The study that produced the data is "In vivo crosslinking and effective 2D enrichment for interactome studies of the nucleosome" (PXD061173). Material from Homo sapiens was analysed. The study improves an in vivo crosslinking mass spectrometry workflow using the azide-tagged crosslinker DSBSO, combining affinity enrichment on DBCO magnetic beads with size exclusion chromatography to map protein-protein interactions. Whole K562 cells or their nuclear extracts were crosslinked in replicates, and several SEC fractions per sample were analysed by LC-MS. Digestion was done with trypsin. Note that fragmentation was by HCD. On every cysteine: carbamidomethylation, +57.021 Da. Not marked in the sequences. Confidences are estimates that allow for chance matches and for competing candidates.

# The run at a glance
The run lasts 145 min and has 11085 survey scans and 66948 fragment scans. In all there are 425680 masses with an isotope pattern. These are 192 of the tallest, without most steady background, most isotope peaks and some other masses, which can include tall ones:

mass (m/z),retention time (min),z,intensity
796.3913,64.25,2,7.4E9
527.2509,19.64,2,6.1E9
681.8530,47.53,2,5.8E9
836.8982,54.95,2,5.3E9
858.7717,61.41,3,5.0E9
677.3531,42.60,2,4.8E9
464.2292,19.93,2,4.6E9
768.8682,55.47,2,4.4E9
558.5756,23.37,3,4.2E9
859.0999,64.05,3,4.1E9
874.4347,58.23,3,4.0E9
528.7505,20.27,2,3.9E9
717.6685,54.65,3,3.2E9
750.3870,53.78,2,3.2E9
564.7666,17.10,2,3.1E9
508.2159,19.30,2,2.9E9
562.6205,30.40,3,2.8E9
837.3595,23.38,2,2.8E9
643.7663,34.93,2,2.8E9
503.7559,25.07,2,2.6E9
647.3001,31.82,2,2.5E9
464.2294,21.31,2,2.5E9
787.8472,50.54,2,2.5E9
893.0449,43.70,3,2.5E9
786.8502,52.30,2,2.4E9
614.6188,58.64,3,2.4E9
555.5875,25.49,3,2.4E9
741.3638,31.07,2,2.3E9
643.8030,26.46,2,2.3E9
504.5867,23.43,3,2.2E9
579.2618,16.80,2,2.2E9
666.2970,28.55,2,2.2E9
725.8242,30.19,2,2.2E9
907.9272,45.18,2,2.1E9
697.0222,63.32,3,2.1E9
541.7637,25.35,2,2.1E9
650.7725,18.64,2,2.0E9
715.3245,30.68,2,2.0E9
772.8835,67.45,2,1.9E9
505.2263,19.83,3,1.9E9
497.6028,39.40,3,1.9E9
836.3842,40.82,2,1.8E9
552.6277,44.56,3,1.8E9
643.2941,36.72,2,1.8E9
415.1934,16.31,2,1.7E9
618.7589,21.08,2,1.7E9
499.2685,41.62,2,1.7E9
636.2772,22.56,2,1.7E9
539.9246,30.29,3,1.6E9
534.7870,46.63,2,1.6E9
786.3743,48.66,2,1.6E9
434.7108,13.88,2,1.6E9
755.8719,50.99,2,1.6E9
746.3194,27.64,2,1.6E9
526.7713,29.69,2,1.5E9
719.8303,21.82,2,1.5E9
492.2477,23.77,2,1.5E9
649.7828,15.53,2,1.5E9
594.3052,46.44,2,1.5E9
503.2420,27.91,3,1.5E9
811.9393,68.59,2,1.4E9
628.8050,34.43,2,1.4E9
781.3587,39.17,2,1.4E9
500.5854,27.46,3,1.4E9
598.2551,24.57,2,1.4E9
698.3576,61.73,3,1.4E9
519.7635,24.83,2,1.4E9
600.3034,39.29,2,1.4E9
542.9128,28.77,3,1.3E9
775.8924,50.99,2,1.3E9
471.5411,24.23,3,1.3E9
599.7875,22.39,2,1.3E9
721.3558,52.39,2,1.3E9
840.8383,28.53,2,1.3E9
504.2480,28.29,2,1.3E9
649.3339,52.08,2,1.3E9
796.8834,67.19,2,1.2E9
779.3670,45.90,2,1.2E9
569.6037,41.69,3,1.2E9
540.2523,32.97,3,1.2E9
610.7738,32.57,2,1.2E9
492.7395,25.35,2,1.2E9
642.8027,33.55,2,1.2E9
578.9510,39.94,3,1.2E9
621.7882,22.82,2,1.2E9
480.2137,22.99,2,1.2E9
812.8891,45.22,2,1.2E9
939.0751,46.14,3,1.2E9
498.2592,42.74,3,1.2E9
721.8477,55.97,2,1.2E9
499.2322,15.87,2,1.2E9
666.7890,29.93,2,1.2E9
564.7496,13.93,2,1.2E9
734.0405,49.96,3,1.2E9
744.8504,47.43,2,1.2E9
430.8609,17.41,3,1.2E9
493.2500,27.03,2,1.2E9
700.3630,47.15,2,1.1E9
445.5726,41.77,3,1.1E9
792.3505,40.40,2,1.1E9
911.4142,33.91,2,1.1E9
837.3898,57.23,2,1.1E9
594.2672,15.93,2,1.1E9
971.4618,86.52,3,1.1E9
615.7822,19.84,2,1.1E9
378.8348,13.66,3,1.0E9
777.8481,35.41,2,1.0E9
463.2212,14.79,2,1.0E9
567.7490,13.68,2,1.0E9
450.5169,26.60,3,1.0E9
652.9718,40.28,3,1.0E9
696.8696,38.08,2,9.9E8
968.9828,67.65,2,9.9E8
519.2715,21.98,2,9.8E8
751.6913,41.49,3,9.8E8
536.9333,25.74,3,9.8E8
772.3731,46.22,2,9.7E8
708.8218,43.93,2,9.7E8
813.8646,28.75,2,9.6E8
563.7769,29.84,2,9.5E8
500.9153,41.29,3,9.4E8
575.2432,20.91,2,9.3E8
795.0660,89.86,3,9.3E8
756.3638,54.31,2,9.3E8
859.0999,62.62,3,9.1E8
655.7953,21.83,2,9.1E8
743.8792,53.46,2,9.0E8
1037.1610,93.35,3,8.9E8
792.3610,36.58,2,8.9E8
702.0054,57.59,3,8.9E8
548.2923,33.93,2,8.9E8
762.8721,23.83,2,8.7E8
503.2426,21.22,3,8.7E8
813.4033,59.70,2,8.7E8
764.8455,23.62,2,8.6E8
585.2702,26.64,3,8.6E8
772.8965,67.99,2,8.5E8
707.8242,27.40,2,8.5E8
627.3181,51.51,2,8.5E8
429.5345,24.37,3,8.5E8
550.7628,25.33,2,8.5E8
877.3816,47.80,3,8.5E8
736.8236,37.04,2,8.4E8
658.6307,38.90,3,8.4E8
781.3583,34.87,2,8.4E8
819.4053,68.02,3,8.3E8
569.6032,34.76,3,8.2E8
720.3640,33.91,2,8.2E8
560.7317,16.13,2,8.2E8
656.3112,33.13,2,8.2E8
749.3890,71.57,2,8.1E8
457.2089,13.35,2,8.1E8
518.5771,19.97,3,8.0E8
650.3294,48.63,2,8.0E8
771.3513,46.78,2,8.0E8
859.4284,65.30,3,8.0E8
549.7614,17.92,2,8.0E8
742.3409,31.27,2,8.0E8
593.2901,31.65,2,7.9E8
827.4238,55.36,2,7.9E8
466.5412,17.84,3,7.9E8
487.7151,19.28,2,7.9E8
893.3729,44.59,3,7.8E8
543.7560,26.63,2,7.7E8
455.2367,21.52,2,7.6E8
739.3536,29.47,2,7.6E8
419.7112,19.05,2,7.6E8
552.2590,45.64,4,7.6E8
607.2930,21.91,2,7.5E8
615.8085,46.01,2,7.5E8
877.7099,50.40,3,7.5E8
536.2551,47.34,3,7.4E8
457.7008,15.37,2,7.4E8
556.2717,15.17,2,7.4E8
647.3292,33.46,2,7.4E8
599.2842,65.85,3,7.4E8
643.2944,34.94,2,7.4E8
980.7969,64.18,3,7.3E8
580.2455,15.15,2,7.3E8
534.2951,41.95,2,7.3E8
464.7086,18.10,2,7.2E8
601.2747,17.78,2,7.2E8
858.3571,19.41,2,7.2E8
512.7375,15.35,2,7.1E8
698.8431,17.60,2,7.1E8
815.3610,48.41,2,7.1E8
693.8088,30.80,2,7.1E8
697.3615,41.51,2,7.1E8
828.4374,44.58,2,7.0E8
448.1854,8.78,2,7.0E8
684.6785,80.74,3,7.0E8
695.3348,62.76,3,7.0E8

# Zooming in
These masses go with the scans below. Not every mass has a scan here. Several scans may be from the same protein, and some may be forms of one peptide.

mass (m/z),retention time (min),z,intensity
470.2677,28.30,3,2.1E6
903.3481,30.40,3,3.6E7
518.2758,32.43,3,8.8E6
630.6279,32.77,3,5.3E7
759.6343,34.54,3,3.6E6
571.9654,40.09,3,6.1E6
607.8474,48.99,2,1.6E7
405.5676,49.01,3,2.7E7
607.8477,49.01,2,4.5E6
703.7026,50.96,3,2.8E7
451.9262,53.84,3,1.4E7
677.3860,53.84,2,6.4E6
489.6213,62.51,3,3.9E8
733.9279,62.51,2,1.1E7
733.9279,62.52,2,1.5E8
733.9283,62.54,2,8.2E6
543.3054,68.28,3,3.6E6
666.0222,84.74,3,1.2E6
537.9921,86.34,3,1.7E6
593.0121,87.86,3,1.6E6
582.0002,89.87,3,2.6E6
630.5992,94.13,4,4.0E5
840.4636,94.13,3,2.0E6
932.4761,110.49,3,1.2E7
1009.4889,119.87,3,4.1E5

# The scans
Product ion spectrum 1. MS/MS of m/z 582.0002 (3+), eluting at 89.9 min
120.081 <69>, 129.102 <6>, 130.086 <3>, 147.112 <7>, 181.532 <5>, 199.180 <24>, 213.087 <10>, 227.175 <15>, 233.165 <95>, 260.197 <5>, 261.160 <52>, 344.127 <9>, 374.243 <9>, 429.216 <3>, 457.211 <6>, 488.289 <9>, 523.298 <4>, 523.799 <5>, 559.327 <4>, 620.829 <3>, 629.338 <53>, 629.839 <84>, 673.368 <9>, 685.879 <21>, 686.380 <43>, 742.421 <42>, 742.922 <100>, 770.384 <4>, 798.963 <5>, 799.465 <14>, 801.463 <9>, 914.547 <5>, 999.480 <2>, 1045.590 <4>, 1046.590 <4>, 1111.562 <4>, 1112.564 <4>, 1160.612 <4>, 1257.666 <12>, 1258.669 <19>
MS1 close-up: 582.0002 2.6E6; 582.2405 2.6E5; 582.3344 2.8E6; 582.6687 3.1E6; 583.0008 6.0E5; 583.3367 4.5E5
Shortlist:
1. FLILPDMLKNAPMLK (very strong, 99%)
Peak identities:
* 120.08 = imm. F
* 129.10 = y1-H2O
* 130.09 = y1-NH3
* 147.11 = y1
* 199.18 = internal-LI-CO
* 213.09 = internal-PD
* 227.18 = internal-LI
* 233.17 = a2
* 260.20 = y2
* 261.16 = b2
* 344.13 = internal-PDM
* 374.24 = b3
* 457.21 = internal-LPDM
* 488.29 = y4
* 523.30 = y9²⁺
* 523.80 = y9²⁺ M+1
* 559.33 = y5
* 620.83 = y11-NH3²⁺
* 629.34 = y11²⁺
* 673.37 = y6
* 685.88 = y12²⁺
* 742.42 = y13²⁺
* 798.96 = y14²⁺
* 801.46 = y7
* 914.55 = y8
* 1045.59 = y9
* 1046.59 = y9 M+1
* 1160.61 = y10
* 1257.67 = y11

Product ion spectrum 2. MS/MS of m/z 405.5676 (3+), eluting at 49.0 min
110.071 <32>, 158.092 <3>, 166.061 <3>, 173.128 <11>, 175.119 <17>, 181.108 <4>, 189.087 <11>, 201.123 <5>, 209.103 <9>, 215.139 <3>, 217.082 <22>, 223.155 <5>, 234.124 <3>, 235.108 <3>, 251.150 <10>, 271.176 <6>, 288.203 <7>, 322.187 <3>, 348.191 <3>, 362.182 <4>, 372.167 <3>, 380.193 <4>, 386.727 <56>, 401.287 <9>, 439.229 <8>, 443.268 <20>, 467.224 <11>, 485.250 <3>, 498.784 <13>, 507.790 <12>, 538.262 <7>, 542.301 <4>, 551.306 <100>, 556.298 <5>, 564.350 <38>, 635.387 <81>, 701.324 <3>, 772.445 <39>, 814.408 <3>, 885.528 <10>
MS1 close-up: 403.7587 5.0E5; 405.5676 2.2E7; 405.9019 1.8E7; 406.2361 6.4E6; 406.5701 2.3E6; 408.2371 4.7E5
Shortlist:
1. LSELHAYILR (very strong, 99%)
Peak identities:
* 110.07 = imm. H
* 158.09 = y1-NH3
* 173.13 = a2
* 175.12 = y1
* 181.11 = internal-HA-CO
* 189.09 = internal-SE-CO
* 201.12 = b2
* 209.10 = internal-HA
* 217.08 = internal-SE
* 223.16 = internal-LH-CO
* 235.11 = internal-AY
* 251.15 = internal-LH
* 271.18 = y2-NH3
* 288.20 = y2
* 322.19 = internal-LHA
* 348.19 = internal-AYI
* 362.18 = internal-ELH-H2O
* 372.17 = internal-HAY
* 380.19 = internal-ELH
* 386.73 = y6²⁺
* 401.29 = y3
* 443.27 = y7²⁺
* 467.22 = internal-SELH
* 485.25 = internal-LHAY
* 498.78 = y8-H2O²⁺
* 507.79 = y8²⁺
* 542.30 = y9-H2O²⁺
* 551.31 = y9²⁺
* 564.35 = y4
* 635.39 = y5
* 772.45 = y6
* 814.41 = b7
* 885.53 = y7

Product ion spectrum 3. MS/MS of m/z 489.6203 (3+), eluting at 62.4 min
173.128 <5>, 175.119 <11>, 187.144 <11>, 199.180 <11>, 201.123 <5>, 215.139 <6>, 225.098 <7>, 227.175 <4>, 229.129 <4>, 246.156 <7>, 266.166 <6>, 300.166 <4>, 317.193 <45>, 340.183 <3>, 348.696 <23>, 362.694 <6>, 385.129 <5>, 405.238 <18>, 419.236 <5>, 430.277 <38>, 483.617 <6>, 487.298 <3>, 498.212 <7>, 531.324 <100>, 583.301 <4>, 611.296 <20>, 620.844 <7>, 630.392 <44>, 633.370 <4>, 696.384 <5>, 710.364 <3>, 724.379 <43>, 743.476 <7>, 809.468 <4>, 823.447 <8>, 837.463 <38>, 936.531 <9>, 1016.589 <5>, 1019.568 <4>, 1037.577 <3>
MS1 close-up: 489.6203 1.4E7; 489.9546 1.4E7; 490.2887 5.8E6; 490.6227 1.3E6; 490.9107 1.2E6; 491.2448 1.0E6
Shortlist:
1. LLSHCLLVTLAAR (very strong, 99%)
Peak identities:
* 173.13 = internal-LS-CO
* 175.12 = y1
* 187.14 = internal-TL-CO
* 199.18 = a2
* 201.12 = internal-LS
* 215.14 = internal-TL
* 225.10 = internal-SH
* 227.18 = b2
* 229.13 = y2-NH3
* 246.16 = y2
* 266.17 = y5²⁺
* 300.17 = y3-NH3
* 317.19 = y3
* 362.69 = b6²⁺
* 385.13 = internal-SHC
* 419.24 = b7²⁺
* 430.28 = y4
* 483.62 = parent-H2O³⁺
* 498.21 = internal-LSHC
* 531.32 = y5
* 583.30 = a5
* 611.30 = b5
* 620.84 = y11²⁺
* 630.39 = y6
* 696.38 = a6
* 724.38 = b6
* 743.48 = y7
* 809.47 = a7
* 837.46 = b7
* 936.53 = b8
* 1016.59 = y9
* 1019.57 = b9-H2O
* 1037.58 = b9

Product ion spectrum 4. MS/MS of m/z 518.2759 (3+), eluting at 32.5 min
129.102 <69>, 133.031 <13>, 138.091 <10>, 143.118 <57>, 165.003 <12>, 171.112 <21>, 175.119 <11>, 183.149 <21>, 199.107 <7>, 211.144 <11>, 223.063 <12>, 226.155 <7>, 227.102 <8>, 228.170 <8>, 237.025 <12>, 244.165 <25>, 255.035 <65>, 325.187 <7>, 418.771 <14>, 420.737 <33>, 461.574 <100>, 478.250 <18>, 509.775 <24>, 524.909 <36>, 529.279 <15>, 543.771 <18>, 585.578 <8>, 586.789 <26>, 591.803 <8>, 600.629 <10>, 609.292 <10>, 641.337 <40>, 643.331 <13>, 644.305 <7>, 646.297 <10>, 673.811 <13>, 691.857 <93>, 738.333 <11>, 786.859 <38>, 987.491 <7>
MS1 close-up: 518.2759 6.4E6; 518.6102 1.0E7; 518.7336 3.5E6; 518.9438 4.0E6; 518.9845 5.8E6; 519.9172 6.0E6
Shortlist:
1. AVPLNASKQDGPMPK (very strong, 99%)
Peak identities:
* 129.10 = y1-H2O
* 143.12 = a2
* 171.11 = b2
* 226.16 = y2-H2O
* 244.17 = y2
* 325.19 = internal-PLN
* 461.57 = y13³⁺
* 529.28 = y5
* 586.79 = y11²⁺
* 643.33 = y12²⁺
* 644.31 = y6
* 691.86 = y13²⁺
* 987.49 = y9

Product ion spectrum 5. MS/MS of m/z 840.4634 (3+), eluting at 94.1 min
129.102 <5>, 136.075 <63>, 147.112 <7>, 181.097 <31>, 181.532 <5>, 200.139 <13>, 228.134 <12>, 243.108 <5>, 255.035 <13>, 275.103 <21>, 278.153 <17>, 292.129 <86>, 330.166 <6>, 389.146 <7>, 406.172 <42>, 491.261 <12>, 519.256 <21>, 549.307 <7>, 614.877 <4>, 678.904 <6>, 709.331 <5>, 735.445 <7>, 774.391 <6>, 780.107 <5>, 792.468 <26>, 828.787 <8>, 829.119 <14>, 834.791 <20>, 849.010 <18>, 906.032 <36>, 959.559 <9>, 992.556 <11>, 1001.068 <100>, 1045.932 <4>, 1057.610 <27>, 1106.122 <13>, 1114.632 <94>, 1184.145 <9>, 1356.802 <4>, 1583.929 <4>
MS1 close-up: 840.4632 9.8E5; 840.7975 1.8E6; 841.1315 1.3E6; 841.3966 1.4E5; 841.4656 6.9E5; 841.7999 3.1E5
Shortlist:
1. YQNIW[+3.9949]NINLQLRPSLITGIMK (strong, 90%)
Peak identities:
* 129.10 = y1-H2O
* 136.08 = imm. Y
* 147.11 = y1
* 200.14 = internal-NI-CO
* 228.13 = internal-NI
* 243.11 = internal-QN
* 275.10 = b2-NH3
* 278.15 = y2
* 292.13 = b2
* 389.15 = b3-NH3
* 406.17 = b3
* 491.26 = a4
* 519.26 = b4
* 549.31 = y5
* 614.88 = y11²⁺
* 678.90 = y12²⁺
* 709.33 = b5
* 735.45 = y13²⁺
* 792.47 = y14²⁺
* 834.79 = parent-NH3³⁺
* 849.01 = y15²⁺
* 906.03 = y16²⁺
* 959.56 = y9
* 992.56 = y17-NH3²⁺
* 1001.07 = y17²⁺
* 1057.61 = y18²⁺
* 1106.12 = y19-NH3²⁺
* 1114.63 = y19²⁺
* 1356.80 = y12
* 1583.93 = y14

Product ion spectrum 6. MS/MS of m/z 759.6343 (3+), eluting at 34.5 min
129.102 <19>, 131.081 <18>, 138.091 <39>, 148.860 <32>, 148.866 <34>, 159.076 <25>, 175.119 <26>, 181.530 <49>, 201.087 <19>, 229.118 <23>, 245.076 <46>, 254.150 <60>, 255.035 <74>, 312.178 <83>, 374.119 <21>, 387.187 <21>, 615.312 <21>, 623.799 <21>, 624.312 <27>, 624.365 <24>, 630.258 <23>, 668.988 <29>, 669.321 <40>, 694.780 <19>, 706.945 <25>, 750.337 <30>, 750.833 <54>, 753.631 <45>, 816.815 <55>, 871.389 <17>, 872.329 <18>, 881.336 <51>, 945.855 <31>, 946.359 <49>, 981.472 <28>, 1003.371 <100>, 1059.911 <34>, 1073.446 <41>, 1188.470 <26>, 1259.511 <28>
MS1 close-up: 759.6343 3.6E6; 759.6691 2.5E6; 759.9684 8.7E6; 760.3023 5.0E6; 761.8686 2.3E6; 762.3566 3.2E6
Shortlist:
1. GTLDEEDEEADSDTDDIDHR (very strong, 99%)
Peak identities:
* 131.08 = a2
* 159.08 = b2
* 175.12 = y1
* 201.09 = internal-EA
* 229.12 = internal-LD
* 245.08 = internal-DE
* 254.15 = b3-H2O
* 312.18 = y2
* 374.12 = internal-DEE
* 387.19 = b4
* 630.26 = y11²⁺
* 694.78 = y12²⁺
* 706.95 = y18³⁺
* 753.63 = parent-H2O³⁺
* 816.82 = y14²⁺
* 871.39 = y7
* 872.33 = y15-H2O²⁺
* 881.34 = y15²⁺
* 945.86 = y16²⁺
* 946.36 = y16²⁺ M+1
* 1003.37 = y17²⁺
* 1059.91 = y18²⁺
* 1073.45 = y9
* 1188.47 = y10
* 1259.51 = y11

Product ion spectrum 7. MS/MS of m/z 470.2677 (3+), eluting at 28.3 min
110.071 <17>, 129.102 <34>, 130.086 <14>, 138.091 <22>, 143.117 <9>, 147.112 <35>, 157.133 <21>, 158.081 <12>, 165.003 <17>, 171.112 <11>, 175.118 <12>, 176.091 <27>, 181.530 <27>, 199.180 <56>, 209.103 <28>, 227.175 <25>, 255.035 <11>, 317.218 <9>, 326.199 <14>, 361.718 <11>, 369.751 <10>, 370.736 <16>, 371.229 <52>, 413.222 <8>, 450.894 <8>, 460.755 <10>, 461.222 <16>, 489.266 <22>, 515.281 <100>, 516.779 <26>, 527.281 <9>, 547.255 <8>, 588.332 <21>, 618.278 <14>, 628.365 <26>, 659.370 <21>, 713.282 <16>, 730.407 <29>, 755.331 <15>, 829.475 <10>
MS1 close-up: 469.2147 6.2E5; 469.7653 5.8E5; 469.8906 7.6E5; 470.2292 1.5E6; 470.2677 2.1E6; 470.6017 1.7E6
Shortlist:
1. AHGSKVVAAVGDAVK (very strong, 99%)
Peak identities:
* 110.07 = imm. H
* 129.10 = y1-H2O
* 130.09 = y1-NH3
* 147.11 = y1
* 209.10 = b2
* 317.22 = y3
* 489.27 = y5
* 588.33 = y6
* 659.37 = y7
* 730.41 = y8
* 829.48 = y9

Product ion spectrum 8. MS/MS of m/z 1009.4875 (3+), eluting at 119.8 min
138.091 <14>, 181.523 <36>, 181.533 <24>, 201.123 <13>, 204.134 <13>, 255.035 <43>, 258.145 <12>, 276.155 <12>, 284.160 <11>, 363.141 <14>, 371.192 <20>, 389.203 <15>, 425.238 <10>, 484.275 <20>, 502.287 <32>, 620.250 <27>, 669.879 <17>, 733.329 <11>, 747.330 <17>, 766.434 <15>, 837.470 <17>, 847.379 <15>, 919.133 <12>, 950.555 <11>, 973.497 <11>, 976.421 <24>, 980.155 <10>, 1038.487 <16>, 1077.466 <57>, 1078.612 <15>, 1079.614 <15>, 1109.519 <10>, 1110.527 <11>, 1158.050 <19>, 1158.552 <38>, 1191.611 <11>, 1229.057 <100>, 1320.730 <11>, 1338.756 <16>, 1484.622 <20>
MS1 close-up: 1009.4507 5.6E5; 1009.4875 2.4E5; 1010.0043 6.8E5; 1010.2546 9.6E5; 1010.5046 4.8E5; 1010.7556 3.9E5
Shortlist:
1. DLIDAIQPGS[+79.9663]INYDLLKTENLNDDEK (weak, 50%)
2. DLIDAIQPGSINY[+79.9663]DLLKTENLNDDEK (very weak, 5%)
3. none of these (weak, 45%)
These differ only in where the modification sits.
Peak identities for the leading candidate:
* 201.12 = a2
* 258.15 = y2-H2O
* 276.16 = y2
* 620.25 = y5
* 733.33 = y6
* 847.38 = y7
* 976.42 = y8
* 1077.47 = y9

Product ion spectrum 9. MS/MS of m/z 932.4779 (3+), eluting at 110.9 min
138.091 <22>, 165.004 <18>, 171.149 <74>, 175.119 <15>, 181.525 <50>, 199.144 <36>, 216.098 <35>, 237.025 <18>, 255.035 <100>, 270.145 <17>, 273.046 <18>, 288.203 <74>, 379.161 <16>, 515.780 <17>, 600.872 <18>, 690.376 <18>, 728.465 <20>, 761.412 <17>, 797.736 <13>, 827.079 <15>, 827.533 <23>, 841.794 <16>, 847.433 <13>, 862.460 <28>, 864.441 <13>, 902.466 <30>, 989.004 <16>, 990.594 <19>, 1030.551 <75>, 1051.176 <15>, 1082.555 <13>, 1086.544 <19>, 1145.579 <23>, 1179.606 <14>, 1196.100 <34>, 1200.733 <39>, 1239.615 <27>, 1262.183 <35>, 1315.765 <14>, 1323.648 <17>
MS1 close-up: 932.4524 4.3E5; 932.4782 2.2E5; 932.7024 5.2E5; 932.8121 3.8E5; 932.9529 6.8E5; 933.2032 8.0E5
Shortlist:
1. SLLS[+79.9663]PMSVNAVMKVIDPATATSVDLR (weak, 60%)
2. S[+79.9663]LLSPMSVNAVMKVIDPATATSVDLR (very weak, 20%)
3. SLLSPMS[+79.9663]VNAVMKVIDPATATSVDLR (very weak, 10%)
These differ only in where the modification sits.
Peak identities for the leading candidate:
* 175.12 = y1
* 270.15 = internal-PAT
* 288.20 = y2
* 515.78 = y10²⁺
* 690.38 = y6
* 761.41 = y7
* 862.46 = y8
* 1030.55 = y10
* 1145.58 = y11

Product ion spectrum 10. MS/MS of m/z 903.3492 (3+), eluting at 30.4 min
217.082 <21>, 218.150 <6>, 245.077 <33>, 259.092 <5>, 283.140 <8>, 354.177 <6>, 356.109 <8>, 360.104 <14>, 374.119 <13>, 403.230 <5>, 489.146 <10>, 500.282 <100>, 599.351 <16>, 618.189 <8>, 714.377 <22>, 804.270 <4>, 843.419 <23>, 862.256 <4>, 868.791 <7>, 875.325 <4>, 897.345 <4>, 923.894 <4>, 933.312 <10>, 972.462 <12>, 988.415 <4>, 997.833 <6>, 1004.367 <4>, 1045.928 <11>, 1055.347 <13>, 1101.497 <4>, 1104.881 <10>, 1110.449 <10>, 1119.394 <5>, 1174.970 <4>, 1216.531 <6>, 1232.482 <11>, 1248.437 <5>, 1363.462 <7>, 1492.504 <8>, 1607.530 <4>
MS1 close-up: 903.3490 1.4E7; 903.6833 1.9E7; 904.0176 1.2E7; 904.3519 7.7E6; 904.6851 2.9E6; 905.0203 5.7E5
Shortlist:
1. DEDEEDEEDKEEDEEEDVPGQAK (very strong, 99%)
Peak identities:
* 217.08 = a2
* 218.15 = y2
* 245.08 = b2
* 259.09 = internal-EE
* 283.14 = internal-PGQ
* 354.18 = internal-PGQA
* 356.11 = internal-EDE-H2O
* 360.10 = b3
* 374.12 = internal-EDE
* 403.23 = y4
* 489.15 = b4
* 500.28 = y5
* 599.35 = y6
* 618.19 = b5
* 714.38 = y7
* 804.27 = b13²⁺
* 843.42 = y8
* 862.26 = b7
* 868.79 = b14²⁺
* 897.35 = parent-H2O³⁺
* 923.89 = y16²⁺
* 933.31 = b15²⁺
* 972.46 = y9
* 988.42 = y17²⁺
* 997.83 = b16²⁺
* 1045.93 = y18²⁺
* 1055.35 = b17²⁺
* 1101.50 = y10
* 1104.88 = b18²⁺
* 1110.45 = y19²⁺
* 1174.97 = y20²⁺
* 1216.53 = y11
* 1232.48 = y21²⁺
* 1363.46 = b11
* 1492.50 = b12
* 1607.53 = b13

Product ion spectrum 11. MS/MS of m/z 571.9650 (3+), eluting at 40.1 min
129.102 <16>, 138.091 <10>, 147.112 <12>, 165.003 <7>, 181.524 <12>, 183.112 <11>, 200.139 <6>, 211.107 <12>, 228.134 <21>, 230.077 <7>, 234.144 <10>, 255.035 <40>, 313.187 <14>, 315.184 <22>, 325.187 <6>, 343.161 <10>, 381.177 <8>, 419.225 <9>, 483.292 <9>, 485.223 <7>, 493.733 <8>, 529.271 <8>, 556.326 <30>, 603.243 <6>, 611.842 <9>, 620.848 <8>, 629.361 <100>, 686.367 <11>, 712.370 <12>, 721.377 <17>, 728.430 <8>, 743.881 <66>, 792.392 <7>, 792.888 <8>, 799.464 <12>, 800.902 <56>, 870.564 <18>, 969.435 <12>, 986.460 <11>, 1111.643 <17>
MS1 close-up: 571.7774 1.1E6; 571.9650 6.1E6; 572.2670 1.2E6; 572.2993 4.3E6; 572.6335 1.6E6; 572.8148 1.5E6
Shortlist:
1. LNDMEPSKAVPLNASK (very strong, 99%)
Peak identities:
* 129.10 = y1-H2O
* 147.11 = y1
* 200.14 = a2
* 211.11 = b2-NH3
* 228.13 = b2
* 230.08 = internal-ND
* 234.14 = y2
* 313.19 = internal-PSK
* 315.18 = y6²⁺
* 325.19 = internal-PLN
* 343.16 = b3
* 419.23 = y4
* 483.29 = internal-PSKAV
* 485.22 = b9-NH3²⁺
* 493.73 = b9²⁺
* 556.33 = y11²⁺
* 603.24 = b5
* 611.84 = y12-H2O²⁺
* 620.85 = y12²⁺
* 629.36 = y6
* 686.37 = y13²⁺
* 728.43 = y7
* 743.88 = y14²⁺
* 792.39 = y15-NH3²⁺
* 792.89 = y15-NH3²⁺ M+1
* 799.46 = y8
* 800.90 = y15²⁺
* 969.44 = b9-NH3
* 986.46 = b9
* 1111.64 = y11

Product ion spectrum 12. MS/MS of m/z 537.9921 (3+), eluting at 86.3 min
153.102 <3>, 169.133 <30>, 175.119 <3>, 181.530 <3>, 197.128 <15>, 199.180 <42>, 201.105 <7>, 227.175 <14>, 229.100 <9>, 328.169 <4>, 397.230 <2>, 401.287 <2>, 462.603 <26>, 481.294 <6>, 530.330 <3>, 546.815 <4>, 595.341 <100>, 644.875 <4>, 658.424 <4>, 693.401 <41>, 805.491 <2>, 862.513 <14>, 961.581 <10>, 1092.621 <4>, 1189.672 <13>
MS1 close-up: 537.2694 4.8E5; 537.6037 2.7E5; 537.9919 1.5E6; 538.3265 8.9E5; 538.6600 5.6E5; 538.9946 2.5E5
Shortlist:
1. LIPVPMVGFKELLR (very strong, 99%)
Peak identities:
* 169.13 = internal-PV-CO
* 175.12 = y1
* 197.13 = internal-PV
* 199.18 = a2
* 201.11 = internal-PM-CO
* 227.18 = b2
* 229.10 = internal-PM
* 328.17 = internal-VPM
* 401.29 = y3
* 462.60 = y12³⁺
* 481.29 = y8²⁺
* 530.33 = y4
* 546.82 = y9²⁺
* 595.34 = y10²⁺
* 644.88 = y11²⁺
* 658.42 = y5
* 693.40 = y12²⁺
* 805.49 = y6
* 862.51 = y7
* 961.58 = y8
* 1092.62 = y9
* 1189.67 = y10

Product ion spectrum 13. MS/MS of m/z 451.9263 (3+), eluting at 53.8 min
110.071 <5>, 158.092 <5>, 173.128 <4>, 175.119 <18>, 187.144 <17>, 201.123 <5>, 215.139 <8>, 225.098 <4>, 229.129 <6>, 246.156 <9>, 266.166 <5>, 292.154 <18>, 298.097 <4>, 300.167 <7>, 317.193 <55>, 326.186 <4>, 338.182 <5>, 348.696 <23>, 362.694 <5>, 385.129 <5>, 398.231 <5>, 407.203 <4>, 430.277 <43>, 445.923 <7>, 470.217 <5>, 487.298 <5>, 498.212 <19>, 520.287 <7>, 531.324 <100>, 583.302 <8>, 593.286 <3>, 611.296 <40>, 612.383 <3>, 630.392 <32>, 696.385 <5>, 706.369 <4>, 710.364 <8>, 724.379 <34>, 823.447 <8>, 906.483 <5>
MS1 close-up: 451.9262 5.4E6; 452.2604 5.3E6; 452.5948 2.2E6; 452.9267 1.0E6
Compared with scan 3, the neutral mass is about 113.08 Da lighter. The peaks in common include that scan's y1, y2, y3, y4, y5, y5²⁺ and y6. Moved by the same mass, divided by the ion's charge: scan 3's b5 to 498.21 (b4 here), b6 to 611.30 (b5 here), b7 to 724.38 (b6 here), b7²⁺ to 362.69 (b6²⁺ here), b8 to 823.45 (b7 here).
Shortlist:
1. LSHCLLVTLAAR (very strong, 99%)
Peak identities:
* 110.07 = imm. H
* 158.09 = y1-NH3
* 173.13 = a2
* 175.12 = y1
* 187.14 = internal-TL-CO
* 201.12 = b2
* 215.14 = internal-TL
* 225.10 = internal-SH
* 229.13 = y2-NH3
* 246.16 = y2
* 266.17 = y5²⁺
* 298.10 = internal-HC
* 300.17 = y3-NH3
* 317.19 = y3
* 338.18 = b3
* 362.69 = b6²⁺
* 385.13 = internal-SHC
* 430.28 = y4
* 445.92 = parent-H2O³⁺
* 470.22 = a4
* 498.21 = b4
* 531.32 = y5
* 583.30 = a5
* 593.29 = b5-H2O
* 611.30 = b5
* 612.38 = y6-H2O
* 630.39 = y6
* 696.39 = a6
* 706.37 = b6-H2O
* 724.38 = b6
* 823.45 = b7
* 906.48 = b8-H2O

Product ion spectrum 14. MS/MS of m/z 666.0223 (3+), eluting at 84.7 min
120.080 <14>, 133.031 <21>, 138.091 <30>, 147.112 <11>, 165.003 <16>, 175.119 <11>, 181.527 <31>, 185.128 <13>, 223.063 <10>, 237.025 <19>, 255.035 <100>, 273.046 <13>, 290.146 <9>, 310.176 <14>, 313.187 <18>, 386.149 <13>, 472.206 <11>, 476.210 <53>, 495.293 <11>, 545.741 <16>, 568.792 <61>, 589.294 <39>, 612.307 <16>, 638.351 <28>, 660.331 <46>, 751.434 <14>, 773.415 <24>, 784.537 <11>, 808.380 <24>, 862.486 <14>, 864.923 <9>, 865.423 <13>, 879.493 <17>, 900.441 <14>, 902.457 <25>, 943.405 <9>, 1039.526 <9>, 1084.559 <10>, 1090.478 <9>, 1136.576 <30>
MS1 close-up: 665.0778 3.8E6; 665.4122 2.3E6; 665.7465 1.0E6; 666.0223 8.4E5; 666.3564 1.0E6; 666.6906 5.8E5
Shortlist:
1. IAQLFSISPCQISQIYK (very strong, 99%)
Peak identities:
* 120.08 = imm. F
* 147.11 = y1
* 185.13 = b2
* 310.18 = y2
* 313.19 = b3
* 386.15 = internal-PCQ
* 568.79 = y9²⁺
* 612.31 = y10²⁺
* 638.35 = y5
* 660.33 = y11-NH3²⁺
* 751.43 = y6
* 879.49 = y7
* 1039.53 = y8
* 1136.58 = y9

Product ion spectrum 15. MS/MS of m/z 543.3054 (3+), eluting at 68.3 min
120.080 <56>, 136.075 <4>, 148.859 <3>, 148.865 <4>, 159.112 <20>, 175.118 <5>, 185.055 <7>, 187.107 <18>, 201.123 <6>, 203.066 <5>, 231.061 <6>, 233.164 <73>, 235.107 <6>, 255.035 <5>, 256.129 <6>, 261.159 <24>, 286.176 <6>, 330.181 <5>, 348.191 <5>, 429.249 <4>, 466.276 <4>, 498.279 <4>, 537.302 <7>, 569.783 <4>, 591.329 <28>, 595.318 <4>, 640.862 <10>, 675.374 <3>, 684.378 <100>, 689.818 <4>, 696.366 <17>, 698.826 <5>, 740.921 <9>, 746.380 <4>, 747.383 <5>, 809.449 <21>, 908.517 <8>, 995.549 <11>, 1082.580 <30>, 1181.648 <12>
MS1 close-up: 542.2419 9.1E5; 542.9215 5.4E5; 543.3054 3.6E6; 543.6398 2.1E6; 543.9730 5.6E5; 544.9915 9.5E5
Shortlist:
1. FLSVVSSVLTEKYR (very strong, 99%)
Peak identities:
* 120.08 = imm. F
* 136.08 = imm. Y
* 159.11 = internal-SV-CO
* 175.12 = y1
* 187.11 = internal-SV
* 201.12 = internal-LS
* 233.16 = a2
* 261.16 = b2
* 286.18 = internal-SVV
* 330.18 = b3-H2O
* 348.19 = b3
* 429.25 = b4-H2O
* 466.28 = y3
* 498.28 = y8²⁺
* 537.30 = parent-H2O³⁺
* 591.33 = y10²⁺
* 595.32 = y4
* 640.86 = y11²⁺
* 675.37 = y12-H2O²⁺
* 684.38 = y12²⁺
* 696.37 = y5
* 740.92 = y13²⁺
* 809.45 = y6
* 908.52 = y7
* 995.55 = y8
* 1082.58 = y9
* 1181.65 = y10

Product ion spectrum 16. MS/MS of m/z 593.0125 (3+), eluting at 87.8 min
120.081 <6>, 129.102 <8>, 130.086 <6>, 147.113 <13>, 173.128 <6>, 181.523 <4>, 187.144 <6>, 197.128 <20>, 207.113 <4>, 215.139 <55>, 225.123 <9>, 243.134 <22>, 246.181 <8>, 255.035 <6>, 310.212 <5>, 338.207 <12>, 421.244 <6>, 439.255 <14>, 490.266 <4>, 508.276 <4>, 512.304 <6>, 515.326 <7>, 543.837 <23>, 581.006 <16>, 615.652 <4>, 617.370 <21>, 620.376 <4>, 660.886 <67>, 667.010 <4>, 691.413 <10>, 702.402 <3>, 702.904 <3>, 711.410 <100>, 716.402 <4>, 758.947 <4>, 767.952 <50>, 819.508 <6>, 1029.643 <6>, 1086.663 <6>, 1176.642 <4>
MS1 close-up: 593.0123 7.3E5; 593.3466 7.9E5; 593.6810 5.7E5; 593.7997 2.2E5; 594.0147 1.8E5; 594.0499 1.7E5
Shortlist:
1. ELLTSFGPLKAFNLVK (very strong, 99%)
Peak identities:
* 120.08 = imm. F
* 129.10 = y1-H2O
* 130.09 = y1-NH3
* 147.11 = y1
* 215.14 = a2
* 225.12 = b2-H2O
* 243.13 = b2
* 246.18 = y2
* 338.21 = b3-H2O
* 439.26 = b4-H2O
* 512.30 = y14³⁺
* 515.33 = y9²⁺
* 543.84 = y10²⁺
* 617.37 = y11²⁺
* 620.38 = y5
* 660.89 = y12²⁺
* 691.41 = y6
* 702.40 = y13-H2O²⁺
* 702.90 = y13-H2O²⁺ M+1
* 711.41 = y13²⁺
* 758.95 = y14-H2O²⁺
* 767.95 = y14²⁺
* 819.51 = y7
* 1029.64 = y9
* 1086.66 = y10

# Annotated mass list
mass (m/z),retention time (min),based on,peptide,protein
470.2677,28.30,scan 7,AHGSKVVAAVGDAVK,HBZ (or a close relative)
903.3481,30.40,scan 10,DEDEEDEEDKEEDEEEDVPGQAK,CALR
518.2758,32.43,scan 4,AVPLNASKQDGPMPK,VAPA
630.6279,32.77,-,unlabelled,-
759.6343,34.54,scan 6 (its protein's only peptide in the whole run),GTLDEEDEEADSDTDDIDHR,GPN1 (rests on one peptide)
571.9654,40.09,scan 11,LNDMEPSKAVPLNASK,VAPA
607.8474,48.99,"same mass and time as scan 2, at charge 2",LSELHAYILR,HBZ (or a close relative)
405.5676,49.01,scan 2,LSELHAYILR,HBZ (or a close relative)
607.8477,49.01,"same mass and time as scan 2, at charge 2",LSELHAYILR,HBZ (or a close relative)
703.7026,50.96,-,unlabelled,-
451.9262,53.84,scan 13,LSHCLLVTLAAR,HBZ (or a close relative)
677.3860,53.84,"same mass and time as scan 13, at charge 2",LSHCLLVTLAAR,HBZ (or a close relative)
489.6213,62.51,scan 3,LLSHCLLVTLAAR,HBZ (or a close relative)
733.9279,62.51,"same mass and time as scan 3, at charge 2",LLSHCLLVTLAAR,HBZ (or a close relative)
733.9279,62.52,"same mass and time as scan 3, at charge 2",LLSHCLLVTLAAR,HBZ (or a close relative)
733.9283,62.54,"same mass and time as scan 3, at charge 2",LLSHCLLVTLAAR,HBZ (or a close relative)
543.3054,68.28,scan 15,FLSVVSSVLTEKYR,HBZ (or a close relative)
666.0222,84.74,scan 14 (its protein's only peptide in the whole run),IAQLFSISPCQISQIYK,TFCP2 (rests on one peptide)
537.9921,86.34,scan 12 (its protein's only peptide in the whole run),LIPVPMVGFKELLR,NUP54 (rests on one peptide)
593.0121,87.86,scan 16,ELLTSFGPLKAFNLVK,U2AF2
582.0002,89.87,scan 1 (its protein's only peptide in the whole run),FLILPDMLKNAPMLK,SNRPD3 (rests on one peptide)
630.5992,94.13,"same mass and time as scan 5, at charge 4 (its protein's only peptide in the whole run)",YQNIW[+3.9949]NINLQLRPSLITGIMK,GSTK1 (rests on one peptide)
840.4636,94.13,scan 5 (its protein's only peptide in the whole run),YQNIW[+3.9949]NINLQLRPSLITGIMK,GSTK1 (rests on one peptide)
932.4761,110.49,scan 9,SLLS[+79.9663]PMSVNAVMKVIDPATATSVDLR (site uncertain),CCT4
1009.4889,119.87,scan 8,DLIDAIQPGS[+79.9663]INYDLLKTENLNDDEK (uncertain),"LCP1, if the peptide is right"

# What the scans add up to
- Scans 2, 3, 7, 13 and 15: 5 peptides of Hemoglobin subunit zeta (HBZ, P02008). These scans cover residues 58-72, 84-93, 101-113 and 129-142 of its 142 residues.
- Scans 4 and 11: 2 peptides of Vesicle-associated membrane protein-associated protein A (VAPA, Q9P0L0). These scans cover residues 139-161 of its 249 residues.